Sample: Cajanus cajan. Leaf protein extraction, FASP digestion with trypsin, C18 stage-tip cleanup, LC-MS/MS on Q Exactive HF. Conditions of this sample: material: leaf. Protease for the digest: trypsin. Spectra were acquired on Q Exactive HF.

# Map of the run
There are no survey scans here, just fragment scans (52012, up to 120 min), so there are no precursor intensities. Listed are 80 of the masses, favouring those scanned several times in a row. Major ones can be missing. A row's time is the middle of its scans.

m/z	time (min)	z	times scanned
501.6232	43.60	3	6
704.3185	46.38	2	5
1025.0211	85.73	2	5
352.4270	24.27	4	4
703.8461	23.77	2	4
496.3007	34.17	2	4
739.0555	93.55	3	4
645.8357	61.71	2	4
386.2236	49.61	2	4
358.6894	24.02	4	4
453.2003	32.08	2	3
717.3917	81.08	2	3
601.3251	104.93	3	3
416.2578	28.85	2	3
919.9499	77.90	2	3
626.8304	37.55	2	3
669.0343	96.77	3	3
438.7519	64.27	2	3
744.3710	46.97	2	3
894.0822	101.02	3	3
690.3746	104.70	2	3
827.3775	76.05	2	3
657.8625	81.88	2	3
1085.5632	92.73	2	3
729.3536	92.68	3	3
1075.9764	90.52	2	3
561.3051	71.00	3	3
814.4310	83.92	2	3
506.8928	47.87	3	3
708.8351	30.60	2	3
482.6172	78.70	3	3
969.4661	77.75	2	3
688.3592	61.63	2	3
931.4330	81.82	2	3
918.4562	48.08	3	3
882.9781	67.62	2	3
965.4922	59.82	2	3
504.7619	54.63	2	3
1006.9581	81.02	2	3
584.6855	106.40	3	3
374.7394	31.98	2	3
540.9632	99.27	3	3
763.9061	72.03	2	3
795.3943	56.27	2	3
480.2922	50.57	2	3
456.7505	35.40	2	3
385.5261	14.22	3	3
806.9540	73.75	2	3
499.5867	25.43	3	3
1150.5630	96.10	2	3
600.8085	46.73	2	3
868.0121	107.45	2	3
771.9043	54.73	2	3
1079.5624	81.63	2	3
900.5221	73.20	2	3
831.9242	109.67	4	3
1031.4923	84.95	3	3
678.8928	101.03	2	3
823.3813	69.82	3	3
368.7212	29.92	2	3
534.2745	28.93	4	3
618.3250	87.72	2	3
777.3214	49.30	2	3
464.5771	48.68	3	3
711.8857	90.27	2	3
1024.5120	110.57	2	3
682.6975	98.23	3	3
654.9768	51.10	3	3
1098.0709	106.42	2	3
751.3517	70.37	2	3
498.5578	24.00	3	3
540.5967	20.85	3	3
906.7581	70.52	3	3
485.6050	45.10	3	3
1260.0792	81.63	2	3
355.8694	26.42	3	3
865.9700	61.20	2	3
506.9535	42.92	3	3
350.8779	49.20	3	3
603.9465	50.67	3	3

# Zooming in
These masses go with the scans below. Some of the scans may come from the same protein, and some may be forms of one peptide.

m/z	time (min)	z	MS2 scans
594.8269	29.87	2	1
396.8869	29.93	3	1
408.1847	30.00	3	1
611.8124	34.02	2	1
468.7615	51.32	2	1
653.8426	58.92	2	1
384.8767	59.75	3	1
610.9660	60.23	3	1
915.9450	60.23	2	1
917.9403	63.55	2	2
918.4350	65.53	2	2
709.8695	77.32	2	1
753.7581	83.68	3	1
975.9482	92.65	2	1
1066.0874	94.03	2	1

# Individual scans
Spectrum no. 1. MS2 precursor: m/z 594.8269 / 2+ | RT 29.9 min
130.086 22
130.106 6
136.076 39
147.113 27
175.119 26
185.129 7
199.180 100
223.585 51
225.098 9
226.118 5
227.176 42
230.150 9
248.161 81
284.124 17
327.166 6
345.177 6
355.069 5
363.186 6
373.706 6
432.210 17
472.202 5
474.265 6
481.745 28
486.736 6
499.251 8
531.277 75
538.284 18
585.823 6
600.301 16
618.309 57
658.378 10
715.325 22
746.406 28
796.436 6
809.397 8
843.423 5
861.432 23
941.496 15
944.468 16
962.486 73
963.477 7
Best candidate: LLTDKSPADTK, probability 99%
Ion assignments: 199.180 -> a2, 248.161 -> y2, 531.277 -> y5, 962.486 -> y9, 618.309 -> y6, 227.176 -> b2, 746.406 -> y7, 481.745 -> y9(2+), 147.113 -> y1, 861.432 -> y8, 130.086 -> y1-NH3, 538.284 -> y10(2+), 284.124 -> internal PAD, 432.210 -> internal TDKS, 944.468 -> y9-H2O, 600.301 -> y6-H2O, 941.496 -> b9, 658.378 -> b6, 230.150 -> y2-H2O, 373.706 -> y7(2+), 585.823 -> precursor-H2O(2+), 363.186 -> y3, 345.177 -> y3-H2O, 843.423 -> y8-H2O

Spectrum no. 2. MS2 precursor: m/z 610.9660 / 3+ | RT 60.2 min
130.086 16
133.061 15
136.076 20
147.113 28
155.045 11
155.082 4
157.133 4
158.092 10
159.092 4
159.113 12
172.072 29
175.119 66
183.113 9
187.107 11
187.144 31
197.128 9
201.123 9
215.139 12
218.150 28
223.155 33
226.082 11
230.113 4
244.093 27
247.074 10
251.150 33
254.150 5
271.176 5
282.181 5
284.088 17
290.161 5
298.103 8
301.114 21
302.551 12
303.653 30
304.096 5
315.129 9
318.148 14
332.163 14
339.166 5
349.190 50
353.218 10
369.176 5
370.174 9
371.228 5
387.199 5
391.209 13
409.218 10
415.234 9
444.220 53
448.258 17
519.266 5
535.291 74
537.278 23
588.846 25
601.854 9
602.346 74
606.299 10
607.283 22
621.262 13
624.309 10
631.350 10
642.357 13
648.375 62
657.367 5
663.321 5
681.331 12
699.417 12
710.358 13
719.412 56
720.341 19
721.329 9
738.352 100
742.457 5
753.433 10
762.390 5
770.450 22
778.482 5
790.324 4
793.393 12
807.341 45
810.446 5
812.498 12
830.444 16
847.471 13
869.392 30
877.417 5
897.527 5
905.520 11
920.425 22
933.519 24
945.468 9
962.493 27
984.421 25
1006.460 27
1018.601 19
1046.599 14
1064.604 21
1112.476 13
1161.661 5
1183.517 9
Best candidate: HIGTQSGGMDQAISVMAK, probability 99%
Ion assignments: 738.352 -> b8, 535.291 -> y5, 648.375 -> y6, 719.412 -> y7, 349.190 -> y3, 223.155 -> a2, 251.150 -> b2, 869.392 -> b9, 303.653 -> b6-H2O(2+), 147.113 -> y1, 218.150 -> y2, 244.093 -> internal DQ, 962.493 -> y9, 984.421 -> b10, 537.278 -> b5, 607.283 -> b6-NH3, 720.341 -> b8-H2O, 448.258 -> y4, 830.444 -> y8-NH3, 130.086 -> y1-NH3, 332.163 -> y3-NH3, 318.148 -> internal SVM, 710.358 -> a8, 1112.476 -> b11, 391.209 -> b4-H2O, 847.471 -> y8, 159.113 -> internal SV-CO, 681.331 -> b7, 187.107 -> internal SV, 606.299 -> b6-H2O, 631.350 -> y6-NH3, 247.074 -> internal MD, 409.218 -> b4, 624.309 -> b6, 315.129 -> internal DQA, 201.123 -> y2-NH3, 1183.517 -> b12, 721.329 -> b8-NH3, 945.468 -> y9-NH3, 415.234 -> y8-H2O(2+), 304.096 -> internal GMD, 519.266 -> b5-H2O, 371.228 -> internal AISV, 290.161 -> b3-H2O, 663.321 -> b7-H2O, 230.113 -> internal TQ

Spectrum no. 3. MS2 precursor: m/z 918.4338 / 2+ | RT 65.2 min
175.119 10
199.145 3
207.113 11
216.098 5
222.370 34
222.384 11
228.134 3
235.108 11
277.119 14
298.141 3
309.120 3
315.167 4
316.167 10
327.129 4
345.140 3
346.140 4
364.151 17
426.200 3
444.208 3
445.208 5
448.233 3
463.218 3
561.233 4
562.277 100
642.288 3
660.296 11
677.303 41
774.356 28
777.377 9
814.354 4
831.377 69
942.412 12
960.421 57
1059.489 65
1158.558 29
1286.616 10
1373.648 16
Best candidate: VSFESQVVEGPN(deam)GGC(cam)IR, probability 99%
Ion assignments: 562.277 -> y5, 831.377 -> y8, 1059.489 -> y10, 960.421 -> y9, 677.303 -> y6, 1158.558 -> y11, 774.356 -> y7, 364.151 -> internal SFE, 1373.648 -> y13, 277.119 -> internal FE, 942.412 -> y9-H2O, 660.296 -> b6-H2O, 235.108 -> internal SF, 207.113 -> internal SF-CO, 316.167 -> b3-H2O, 175.119 -> y1, 1286.616 -> y12, 777.377 -> b7, 216.098 -> internal SQ, 445.208 -> b4-H2O, 346.140 -> internal SFE-H2O, 814.354 -> y8-NH3, 327.129 -> internal GPN(deam)G, 315.167 -> internal SQV, 444.208 -> internal ESQV, 463.218 -> b4, 199.145 -> internal VV, 345.140 -> internal ESQ, 448.233 -> y3, 228.134 -> internal QV

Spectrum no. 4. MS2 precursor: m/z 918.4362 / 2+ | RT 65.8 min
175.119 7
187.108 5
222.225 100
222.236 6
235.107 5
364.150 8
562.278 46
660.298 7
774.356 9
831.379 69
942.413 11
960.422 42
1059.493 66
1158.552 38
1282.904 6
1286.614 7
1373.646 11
The same precursor as scan 3. Recurring here: scan 3's y5, y7, y8, y9, y10, y11, y12 and y13.
Best candidate: VSFESQVVEGPN(deam)GGC(cam)IR, probability 99%
Ion assignments: 831.379 -> y8, 1059.493 -> y10, 562.278 -> y5, 960.422 -> y9, 1158.552 -> y11, 1373.646 -> y13, 942.413 -> y9-H2O, 774.356 -> y7, 364.150 -> internal SFE, 660.298 -> b6-H2O, 1286.614 -> y12, 175.119 -> y1, 235.107 -> internal SF, 187.108 -> b2

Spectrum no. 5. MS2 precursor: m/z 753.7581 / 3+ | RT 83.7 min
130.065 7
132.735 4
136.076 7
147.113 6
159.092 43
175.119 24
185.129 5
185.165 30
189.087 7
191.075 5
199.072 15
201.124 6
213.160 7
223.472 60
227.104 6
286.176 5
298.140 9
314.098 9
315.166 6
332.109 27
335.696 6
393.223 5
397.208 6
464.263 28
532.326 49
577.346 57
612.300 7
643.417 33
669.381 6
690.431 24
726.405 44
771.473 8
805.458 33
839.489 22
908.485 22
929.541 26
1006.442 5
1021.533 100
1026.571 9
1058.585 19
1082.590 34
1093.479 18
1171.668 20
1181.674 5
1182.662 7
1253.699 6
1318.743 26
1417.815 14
Best candidate: IVDSIQSVVFIEGTGAPGTIKK, probability 90%
Ion assignments: 643.417 -> y6, 185.165 -> a2, 929.541 -> y10, 1318.743 -> y13, 1171.668 -> y12, 1058.585 -> y11, 1417.815 -> y14, 771.473 -> y8, 213.160 -> b2, 147.113 -> y1, 315.166 -> internal QSV, 397.208 -> b4-H2O, 286.176 -> internal SVV

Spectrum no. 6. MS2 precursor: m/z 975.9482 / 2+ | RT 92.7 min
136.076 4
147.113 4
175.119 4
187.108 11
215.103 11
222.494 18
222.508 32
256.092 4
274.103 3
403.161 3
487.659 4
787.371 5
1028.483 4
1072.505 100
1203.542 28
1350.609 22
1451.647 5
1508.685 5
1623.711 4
Best candidate: DVLDGTFMPSTSFTGGYR, probability 99%
Ion assignments: 1072.505 -> y10, 1203.542 -> y11, 1350.609 -> y12, 215.103 -> b2, 187.108 -> a2, 787.371 -> y7, 1451.647 -> y13, 1508.685 -> y14, 1623.711 -> y15, 256.092 -> internal DGT-H2O, 175.119 -> y1, 136.076 -> imm Y, 274.103 -> internal DGT

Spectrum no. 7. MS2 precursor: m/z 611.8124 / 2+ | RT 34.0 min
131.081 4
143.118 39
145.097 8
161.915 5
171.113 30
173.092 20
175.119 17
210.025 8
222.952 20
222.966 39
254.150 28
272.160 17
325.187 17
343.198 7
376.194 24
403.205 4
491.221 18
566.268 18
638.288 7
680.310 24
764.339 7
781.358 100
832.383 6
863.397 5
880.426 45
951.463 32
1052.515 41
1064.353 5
Best candidate: AVTAVTNYNNR, probability 99%
Ion assignments: 781.358 -> y6, 880.426 -> y7, 1052.515 -> y9, 143.118 -> a2, 951.463 -> y8, 171.113 -> b2, 254.150 -> b3-H2O, 680.310 -> y5, 173.092 -> internal TA, 566.268 -> y4, 325.187 -> b4-H2O, 175.119 -> y1, 272.160 -> b3, 145.097 -> internal TA-CO, 343.198 -> b4, 764.339 -> y6-NH3, 863.397 -> y7-NH3, 403.205 -> y3

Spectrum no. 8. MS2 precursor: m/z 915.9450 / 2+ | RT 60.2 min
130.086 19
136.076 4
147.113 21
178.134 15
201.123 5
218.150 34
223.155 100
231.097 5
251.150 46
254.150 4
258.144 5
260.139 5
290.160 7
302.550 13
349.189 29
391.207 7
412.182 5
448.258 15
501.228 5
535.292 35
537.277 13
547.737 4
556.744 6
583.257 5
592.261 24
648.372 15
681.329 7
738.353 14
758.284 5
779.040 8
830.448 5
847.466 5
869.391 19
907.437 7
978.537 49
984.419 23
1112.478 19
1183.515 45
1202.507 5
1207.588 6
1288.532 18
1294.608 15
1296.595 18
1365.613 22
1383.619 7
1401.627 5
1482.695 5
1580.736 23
Same neutral mass as scan 2, at another charge and at about the same time. Shared peaks include scan 2's b12, y1, y2, y3, y4, y5, y6 and y8.
Best candidate: HIGTQSGGMDQAISVMAK, probability 99%
Ion assignments: 223.155 -> a2, 251.150 -> b2, 1183.515 -> b12, 535.292 -> y5, 218.150 -> y2, 349.189 -> y3, 592.261 -> b12(2+), 1580.736 -> y16, 984.419 -> b10, 1365.613 -> b14-H2O, 147.113 -> y1, 1112.478 -> b11, 869.391 -> b9, 130.086 -> y1-NH3, 1296.595 -> b13, 648.372 -> y6, 448.258 -> y4, 1294.608 -> y13, 738.353 -> b8, 537.277 -> b5, 290.160 -> b3-H2O, 681.329 -> b7, 391.207 -> b4-H2O, 907.437 -> precursor-NH3(2+), 1383.619 -> b14, 556.744 -> b11(2+), 1207.588 -> y12, 847.466 -> y8, 583.257 -> b12-H2O(2+), 1482.695 -> b15, 830.448 -> y8-NH3, 201.123 -> y2-NH3, 547.737 -> b11-H2O(2+)

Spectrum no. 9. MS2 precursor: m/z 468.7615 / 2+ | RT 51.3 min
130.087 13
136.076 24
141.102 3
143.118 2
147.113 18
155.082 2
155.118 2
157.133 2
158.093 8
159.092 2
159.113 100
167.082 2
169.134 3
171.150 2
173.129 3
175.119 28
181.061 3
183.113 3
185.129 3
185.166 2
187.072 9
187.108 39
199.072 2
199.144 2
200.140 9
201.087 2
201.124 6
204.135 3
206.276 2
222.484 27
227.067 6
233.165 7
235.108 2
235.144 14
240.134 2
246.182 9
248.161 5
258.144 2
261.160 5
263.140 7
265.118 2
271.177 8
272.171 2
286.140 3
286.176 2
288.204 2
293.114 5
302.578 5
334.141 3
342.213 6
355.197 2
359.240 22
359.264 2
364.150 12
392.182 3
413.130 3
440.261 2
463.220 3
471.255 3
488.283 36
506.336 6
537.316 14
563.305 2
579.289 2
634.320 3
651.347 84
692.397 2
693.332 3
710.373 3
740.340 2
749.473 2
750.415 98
Best candidate: SVVYEALR, probability 99%
Ion assignments: 159.113 -> a2, 750.415 -> y6, 651.347 -> y5, 187.108 -> b2, 488.283 -> y4, 175.119 -> y1, 136.076 -> imm Y, 359.240 -> y3, 235.144 -> internal VY-CO, 364.150 -> internal YEA, 271.177 -> y2-NH3, 158.093 -> y1-NH3, 263.140 -> internal VY, 342.213 -> y3-NH3, 293.114 -> internal YE, 471.255 -> y4-NH3, 185.129 -> internal AL, 463.220 -> internal VYEA, 392.182 -> internal VYE, 634.320 -> y5-NH3, 265.118 -> internal YE-CO, 288.204 -> y2, 171.150 -> internal VV-CO, 201.087 -> internal EA, 286.176 -> b3, 157.133 -> internal AL-CO, 199.144 -> internal VV

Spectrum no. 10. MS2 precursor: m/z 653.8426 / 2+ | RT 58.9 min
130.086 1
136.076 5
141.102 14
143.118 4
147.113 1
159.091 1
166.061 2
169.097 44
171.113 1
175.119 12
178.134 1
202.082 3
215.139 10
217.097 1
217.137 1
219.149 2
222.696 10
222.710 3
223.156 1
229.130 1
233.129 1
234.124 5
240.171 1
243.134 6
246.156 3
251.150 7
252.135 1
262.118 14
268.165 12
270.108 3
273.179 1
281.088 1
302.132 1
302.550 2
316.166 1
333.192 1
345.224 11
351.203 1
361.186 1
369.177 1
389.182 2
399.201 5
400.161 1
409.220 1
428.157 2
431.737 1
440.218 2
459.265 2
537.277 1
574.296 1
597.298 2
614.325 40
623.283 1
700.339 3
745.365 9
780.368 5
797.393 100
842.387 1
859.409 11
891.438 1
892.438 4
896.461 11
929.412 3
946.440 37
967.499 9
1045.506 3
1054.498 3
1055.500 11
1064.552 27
Best candidate: IEPAVPYQYAR, probability 99%
Ion assignments: 797.393 -> y6, 169.097 -> internal PA, 1064.552 -> y9, 141.102 -> internal PA-CO, 175.119 -> y1, 268.165 -> internal PAV, 896.461 -> y7, 215.139 -> a2, 967.499 -> y8, 243.134 -> b2, 399.201 -> y6(2+), 136.076 -> imm Y, 780.368 -> y6-NH3, 143.118 -> internal AV-CO, 700.339 -> y5, 246.156 -> y2, 597.298 -> y10(2+), 389.182 -> internal PYQ, 440.218 -> y7-NH3(2+), 229.130 -> y2-NH3, 171.113 -> internal AV, 537.277 -> y4, 623.283 -> internal PYQYA, 409.220 -> y3

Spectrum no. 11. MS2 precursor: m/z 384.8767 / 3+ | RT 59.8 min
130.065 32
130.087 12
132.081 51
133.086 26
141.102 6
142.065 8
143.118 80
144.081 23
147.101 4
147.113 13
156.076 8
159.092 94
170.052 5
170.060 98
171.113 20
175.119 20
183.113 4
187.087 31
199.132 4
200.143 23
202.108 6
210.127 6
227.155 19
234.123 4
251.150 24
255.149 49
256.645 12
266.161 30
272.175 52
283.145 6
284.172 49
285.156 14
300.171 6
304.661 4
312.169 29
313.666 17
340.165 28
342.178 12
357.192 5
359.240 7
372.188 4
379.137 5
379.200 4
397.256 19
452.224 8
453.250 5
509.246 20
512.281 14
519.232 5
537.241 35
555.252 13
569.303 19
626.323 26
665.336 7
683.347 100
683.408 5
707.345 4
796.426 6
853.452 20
Best candidate: WIGLGGGDLHK, probability 99%
Ion assignments: 683.347 -> y7, 159.092 -> imm W, 143.118 -> internal IG-CO, 272.175 -> a2, 284.172 -> y2, 266.161 -> y2-H2O, 626.323 -> y6, 251.150 -> internal LH, 853.452 -> y9, 171.113 -> internal IG, 569.303 -> y5, 397.256 -> y3, 313.666 -> y6(2+), 285.156 -> y5(2+), 512.281 -> y4, 147.113 -> y1, 130.087 -> y1-NH3, 342.178 -> y7(2+), 256.645 -> y4(2+), 665.336 -> y7-H2O, 300.171 -> b2, 796.426 -> y8, 357.192 -> b3, 379.200 -> precursor-NH3(3+), 304.661 -> y6-H2O(2+), 199.132 -> y3(2+)

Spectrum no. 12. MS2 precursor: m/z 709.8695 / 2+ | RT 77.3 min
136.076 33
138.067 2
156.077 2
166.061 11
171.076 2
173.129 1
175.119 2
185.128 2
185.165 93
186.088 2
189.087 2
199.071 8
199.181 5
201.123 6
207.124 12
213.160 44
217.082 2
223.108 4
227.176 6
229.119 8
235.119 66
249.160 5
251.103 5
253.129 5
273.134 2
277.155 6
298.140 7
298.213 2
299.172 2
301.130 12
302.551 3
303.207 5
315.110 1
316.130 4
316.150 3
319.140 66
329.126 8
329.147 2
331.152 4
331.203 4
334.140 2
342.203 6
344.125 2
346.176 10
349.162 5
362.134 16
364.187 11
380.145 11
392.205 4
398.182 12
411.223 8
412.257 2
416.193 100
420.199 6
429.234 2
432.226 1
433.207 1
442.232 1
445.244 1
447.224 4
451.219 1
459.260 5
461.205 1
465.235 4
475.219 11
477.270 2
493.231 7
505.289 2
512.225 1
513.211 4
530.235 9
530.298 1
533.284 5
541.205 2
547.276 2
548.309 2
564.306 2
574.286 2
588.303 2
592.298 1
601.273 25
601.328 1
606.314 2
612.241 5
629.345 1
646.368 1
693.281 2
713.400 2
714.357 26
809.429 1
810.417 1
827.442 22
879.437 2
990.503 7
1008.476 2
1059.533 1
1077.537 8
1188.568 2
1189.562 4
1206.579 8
Best candidate: LVESYLLANPHY, probability 99%
Ion assignments: 416.193 -> y3, 185.165 -> a2, 319.140 -> y2, 235.119 -> internal PH, 213.160 -> b2, 136.076 -> imm Y, 714.357 -> y6, 601.273 -> y5, 827.442 -> y7, 362.134 -> internal ESY-H2O, 398.182 -> y3-H2O, 207.124 -> internal PH-CO, 301.130 -> y2-H2O, 364.187 -> internal SYL, 380.145 -> internal ESY, 346.176 -> internal SYL-H2O, 530.235 -> y4, 411.223 -> b4-H2O, 1077.537 -> y9, 199.071 -> internal ES-H2O, 229.119 -> internal VE, 1206.579 -> y10, 298.140 -> internal VES-H2O, 990.503 -> y8, 493.231 -> internal ESYL, 342.203 -> b3, 227.176 -> internal LL, 420.199 -> internal ANPH, 201.123 -> internal VE-CO, 277.155 -> internal YL, 251.103 -> internal SY, 249.160 -> internal YL-CO, 199.181 -> internal LL-CO, 349.162 -> internal NPH, 513.211 -> y4-NH3, 223.108 -> internal SY-CO, 1189.562 -> y10-NH3, 316.150 -> internal VES, 477.270 -> internal SYLL, 429.234 -> b4, 185.128 -> internal LA, 574.286 -> b5-H2O, 186.088 -> internal AN, 189.087 -> internal ES-CO, 217.082 -> internal ES, 564.306 -> a5, 412.257 -> internal LLAN, 1188.568 -> y10-H2O, 299.172 -> internal LAN, 298.213 -> internal LLA, 592.298 -> b5, 1059.533 -> y9-H2O, 810.417 -> y7-NH3, 512.225 -> y4-H2O

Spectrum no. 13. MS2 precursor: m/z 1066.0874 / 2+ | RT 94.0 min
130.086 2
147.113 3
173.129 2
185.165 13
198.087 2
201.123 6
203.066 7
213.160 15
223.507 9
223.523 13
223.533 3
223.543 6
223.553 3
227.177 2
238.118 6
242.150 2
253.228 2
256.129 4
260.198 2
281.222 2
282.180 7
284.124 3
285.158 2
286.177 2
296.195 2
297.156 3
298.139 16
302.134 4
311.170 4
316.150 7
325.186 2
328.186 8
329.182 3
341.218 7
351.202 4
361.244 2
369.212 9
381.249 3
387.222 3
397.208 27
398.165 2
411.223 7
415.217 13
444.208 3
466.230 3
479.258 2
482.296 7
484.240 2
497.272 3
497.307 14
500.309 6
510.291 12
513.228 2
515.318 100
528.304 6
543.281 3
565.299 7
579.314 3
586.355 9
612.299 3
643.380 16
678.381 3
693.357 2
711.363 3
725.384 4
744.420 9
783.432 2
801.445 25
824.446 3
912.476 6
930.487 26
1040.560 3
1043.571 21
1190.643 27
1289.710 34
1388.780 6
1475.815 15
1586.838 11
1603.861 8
Against scan 5, this peptide measures about 128.09 Da lighter. Shared peaks include scan 5's b2 and y1. Moved by the same mass: scan 5's y6 to 515.318 (y5 here), y8 to 643.380 (y7 here), y10 to 801.445 (y9 here), y11 to 930.487 (y10 here), y12 to 1043.571 (y11 here).
Best candidate: IVDSIQSVVFIEGTGAPGTIK, probability 99%
Ion assignments: 515.318 -> y5, 1289.710 -> y13, 1190.643 -> y12, 397.208 -> b4-H2O, 930.487 -> y10, 801.445 -> y9, 1043.571 -> y11, 298.139 -> internal DSI-H2O, 643.380 -> y7, 1475.815 -> y15, 213.160 -> b2, 497.307 -> y5-H2O, 185.165 -> a2, 415.217 -> b4, 510.291 -> b5-H2O, 1586.838 -> y16-NH3, 586.355 -> y6, 744.420 -> y8, 369.212 -> internal PGTI, 1603.861 -> y16, 328.186 -> b3, 203.066 -> internal DS, 316.150 -> internal DSI, 1388.780 -> y14, 500.309 -> a5, 528.304 -> b5, 912.476 -> y10-H2O, 238.118 -> internal PGT-H2O, 201.123 -> internal SI, 256.129 -> internal PGT, 311.170 -> internal SIQ-H2O, 725.384 -> b7-H2O, 302.134 -> internal VDS, 444.208 -> internal DSIQ, 147.113 -> y1, 284.124 -> internal VDS-H2O, 824.446 -> b8-H2O, 387.222 -> a4, 329.182 -> internal SIQ, 286.177 -> internal SVV, 242.150 -> internal IQ, 783.432 -> y9-H2O, 361.244 -> y3, 173.129 -> internal SI-CO, 130.086 -> y1-NH3, 260.198 -> y2

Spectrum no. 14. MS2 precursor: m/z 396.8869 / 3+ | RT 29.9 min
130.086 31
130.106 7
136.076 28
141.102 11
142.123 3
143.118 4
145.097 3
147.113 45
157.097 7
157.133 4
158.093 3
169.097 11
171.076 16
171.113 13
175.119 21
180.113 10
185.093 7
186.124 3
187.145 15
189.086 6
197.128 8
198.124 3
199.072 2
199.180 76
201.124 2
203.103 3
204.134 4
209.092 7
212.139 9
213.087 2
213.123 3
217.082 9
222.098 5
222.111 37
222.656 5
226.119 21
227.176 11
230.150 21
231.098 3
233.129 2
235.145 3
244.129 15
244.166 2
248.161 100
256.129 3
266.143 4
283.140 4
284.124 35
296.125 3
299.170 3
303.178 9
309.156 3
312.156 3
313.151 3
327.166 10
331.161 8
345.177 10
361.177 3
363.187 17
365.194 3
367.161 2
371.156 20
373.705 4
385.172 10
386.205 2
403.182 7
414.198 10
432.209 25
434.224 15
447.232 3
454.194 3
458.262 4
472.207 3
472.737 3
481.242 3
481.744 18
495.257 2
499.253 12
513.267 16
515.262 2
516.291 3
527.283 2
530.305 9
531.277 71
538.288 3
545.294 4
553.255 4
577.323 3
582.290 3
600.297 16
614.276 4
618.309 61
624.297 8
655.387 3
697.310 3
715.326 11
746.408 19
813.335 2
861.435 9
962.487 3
The same neutral mass as scan 1, in a different charge state and at about the same time. Recurring here: that scan's y5, y6, y7, y7(2+), y8, y9, y9(2+) and y10(2+).
Best candidate: LLTDKSPADTK, probability 99%
Ion assignments: 248.161 -> y2, 199.180 -> a2, 531.277 -> y5, 618.309 -> y6, 147.113 -> y1, 284.124 -> internal PAD, 130.086 -> y1-NH3, 432.209 -> internal TDKS, 230.150 -> y2-H2O, 371.156 -> internal SPAD, 746.408 -> y7, 481.744 -> y9(2+), 363.187 -> y3, 600.297 -> y6-H2O, 513.267 -> y5-H2O, 244.129 -> internal DK, 434.224 -> y4, 141.102 -> internal PA-CO, 169.097 -> internal PA, 227.176 -> b2, 345.177 -> y3-H2O, 385.172 -> internal PADT, 217.082 -> internal TD, 861.435 -> y8, 331.161 -> internal DKS, 157.097 -> internal SP-CO, 185.093 -> internal SP, 189.086 -> internal TD-CO, 373.705 -> y7(2+), 266.143 -> y5(2+), 458.262 -> internal LTDK, 256.129 -> internal SPA, 538.288 -> y10(2+), 313.151 -> internal DKS-H2O, 472.737 -> y9-H2O(2+), 962.487 -> y9, 365.194 -> y7-NH3(2+), 199.072 -> internal TD-H2O

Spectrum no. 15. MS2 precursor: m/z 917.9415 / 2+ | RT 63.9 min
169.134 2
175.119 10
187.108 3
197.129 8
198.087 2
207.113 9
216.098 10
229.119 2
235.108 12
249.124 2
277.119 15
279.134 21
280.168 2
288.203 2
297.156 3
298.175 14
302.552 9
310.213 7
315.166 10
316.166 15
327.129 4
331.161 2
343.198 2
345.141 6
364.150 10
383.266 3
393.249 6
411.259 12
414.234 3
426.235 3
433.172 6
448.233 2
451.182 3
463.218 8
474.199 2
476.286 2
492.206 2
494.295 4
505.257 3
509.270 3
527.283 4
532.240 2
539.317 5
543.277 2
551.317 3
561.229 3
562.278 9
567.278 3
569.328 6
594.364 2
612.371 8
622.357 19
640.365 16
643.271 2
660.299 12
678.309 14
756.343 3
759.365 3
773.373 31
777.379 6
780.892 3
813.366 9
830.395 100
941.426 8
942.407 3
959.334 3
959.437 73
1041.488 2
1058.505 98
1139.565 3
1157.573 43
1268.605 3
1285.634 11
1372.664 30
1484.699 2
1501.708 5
Relative to scan 3, this peptide measures about 0.98 Da lighter. The peaks in common include scan 3's b4, b7, y1, y3 and y5. Moved by the same mass: that scan's y7 to 773.373, y8 to 830.395, y9 to 959.437, y10 to 1058.505, y11 to 1157.573.
Best candidate: VSFESQVVEGPNGGC(cam)IR, probability 99%
Ion assignments: 830.395 -> y8, 1058.505 -> y10, 959.437 -> y9, 1157.573 -> y11, 773.373 -> y7, 1372.664 -> y13, 316.166 -> b3-H2O, 277.119 -> internal FE, 678.309 -> b6, 235.108 -> internal SF, 660.299 -> b6-H2O, 1285.634 -> y12, 315.166 -> internal SQV, 216.098 -> internal SQ, 175.119 -> y1, 364.150 -> internal SFE, 207.113 -> internal SF-CO, 562.278 -> y5, 813.366 -> y8-NH3, 941.426 -> y9-H2O, 463.218 -> b4, 777.379 -> b7, 345.141 -> internal ESQ, 1501.708 -> y14, 327.129 -> internal ESQ-H2O, 297.156 -> internal SQV-H2O, 942.407 -> y9-NH3, 759.365 -> b7-H2O, 1268.605 -> y12-NH3, 451.182 -> internal SFES, 505.257 -> y4, 1139.565 -> y11-H2O, 756.343 -> y7-NH3, 414.234 -> internal SQVV, 187.108 -> b2, 532.240 -> b5-H2O, 288.203 -> y2, 492.206 -> internal FESQ, 229.119 -> internal VE, 249.124 -> internal FE-CO, 448.233 -> y3, 1041.488 -> y10-NH3, 198.087 -> internal SQ-H2O

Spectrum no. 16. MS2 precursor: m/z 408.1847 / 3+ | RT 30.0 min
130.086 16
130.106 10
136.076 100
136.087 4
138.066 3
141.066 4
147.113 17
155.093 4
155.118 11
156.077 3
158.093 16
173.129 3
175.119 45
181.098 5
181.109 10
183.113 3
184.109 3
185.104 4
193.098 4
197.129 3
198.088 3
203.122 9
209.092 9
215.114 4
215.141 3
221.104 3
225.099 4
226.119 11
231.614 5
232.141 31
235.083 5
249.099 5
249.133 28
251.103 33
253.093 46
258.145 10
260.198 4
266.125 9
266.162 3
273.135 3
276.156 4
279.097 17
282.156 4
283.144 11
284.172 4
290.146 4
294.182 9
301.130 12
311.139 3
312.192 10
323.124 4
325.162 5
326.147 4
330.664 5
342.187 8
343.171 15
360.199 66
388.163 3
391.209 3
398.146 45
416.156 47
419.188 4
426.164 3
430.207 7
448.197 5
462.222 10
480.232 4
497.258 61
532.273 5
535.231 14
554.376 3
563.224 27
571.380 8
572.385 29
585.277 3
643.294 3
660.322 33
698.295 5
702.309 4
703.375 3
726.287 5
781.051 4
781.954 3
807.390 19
Best candidate: HDYFYHQGR, probability 99%
Ion assignments: 136.076 -> imm Y, 360.199 -> y3, 497.258 -> y4, 416.156 -> b3, 253.093 -> b2, 398.146 -> b3-H2O, 175.119 -> y1, 251.103 -> internal DY-CO, 660.322 -> y5, 232.141 -> y2, 249.133 -> y4(2+), 563.224 -> b4, 807.390 -> y6, 279.097 -> internal DY, 158.093 -> y1-NH3, 343.171 -> y3-NH3, 535.231 -> a4, 301.130 -> internal YH, 283.144 -> internal YF-CO, 266.125 -> internal HQ, 342.187 -> y3-H2O, 698.295 -> a5, 448.197 -> internal FYH, 330.664 -> y5(2+), 235.083 -> b2-H2O, 726.287 -> b5, 480.232 -> y4-NH3, 215.114 -> y2-NH3, 225.099 -> a2, 311.139 -> internal YF, 426.164 -> internal DYF, 388.163 -> a3, 643.294 -> y5-NH3, 273.135 -> internal YH-CO

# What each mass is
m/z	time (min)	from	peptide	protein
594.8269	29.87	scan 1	LLTDKSPADTK	Allene oxide synthase, chloroplastic (A0A151TG67)
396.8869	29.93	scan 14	LLTDKSPADTK	Allene oxide synthase, chloroplastic (A0A151TG67)
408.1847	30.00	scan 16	HDYFYHQGR	Allene oxide synthase, chloroplastic (A0A151TG67)
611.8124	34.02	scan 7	AVTAVTNYNNR	Galactokinase (A0A151SCX3)
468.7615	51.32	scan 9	SVVYEALR	Allene oxide synthase, chloroplastic (A0A151TG67)
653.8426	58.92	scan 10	IEPAVPYQYAR	Allene oxide synthase, chloroplastic (A0A151TG67)
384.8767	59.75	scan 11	WIGLGGGDLHK	Allene oxide synthase, chloroplastic (A0A151TG67)
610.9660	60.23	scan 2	HIGTQSGGMDQAISVMAK	Galactokinase (A0A151SCX3)
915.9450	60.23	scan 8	HIGTQSGGMDQAISVMAK	Galactokinase (A0A151SCX3)
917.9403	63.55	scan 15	VSFESQVVEGPNGGC(cam)IR	Bet v I/Major latex protein domain-containing protein (A0A151RXK1)
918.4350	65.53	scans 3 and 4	VSFESQVVEGPN(deam)GGC(cam)IR	Bet v I/Major latex protein domain-containing protein (A0A151RXK1)
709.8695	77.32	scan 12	LVESYLLANPHY	Bet v I/Major latex protein domain-containing protein (A0A151RXK1)
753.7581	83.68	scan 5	IVDSIQSVVFIEGTGAPGTIKK	Bet v I/Major latex protein domain-containing protein (A0A151RXK1)
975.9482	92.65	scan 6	DVLDGTFMPSTSFTGGYR	Allene oxide synthase, chloroplastic (A0A151TG67)
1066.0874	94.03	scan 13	IVDSIQSVVFIEGTGAPGTIK	Bet v I/Major latex protein domain-containing protein (A0A151RXK1)

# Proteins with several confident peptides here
- Scans 1, 6, 9, 10, 11, 14 and 16: 6 peptides of Allene oxide synthase, chloroplastic (KK1_012307, A0A151TG67). These scans cover residues 29-37, 91-108, 181-191, 296-306 and 335-353 of its 478 residues.
- Scans 2, 7 and 8: 2 peptides of Galactokinase (KK1_025565, A0A151SCX3). These scans cover residues 202-219 and 256-266 of its 500 residues.
- Scans 3, 4, 5, 12, 13 and 15: 4 peptides of Bet v I/Major latex protein domain-containing protein (KK1_031062, A0A151RXK1). These scans cover residues 34-55, 94-110 and 142-153 of its 153 residues.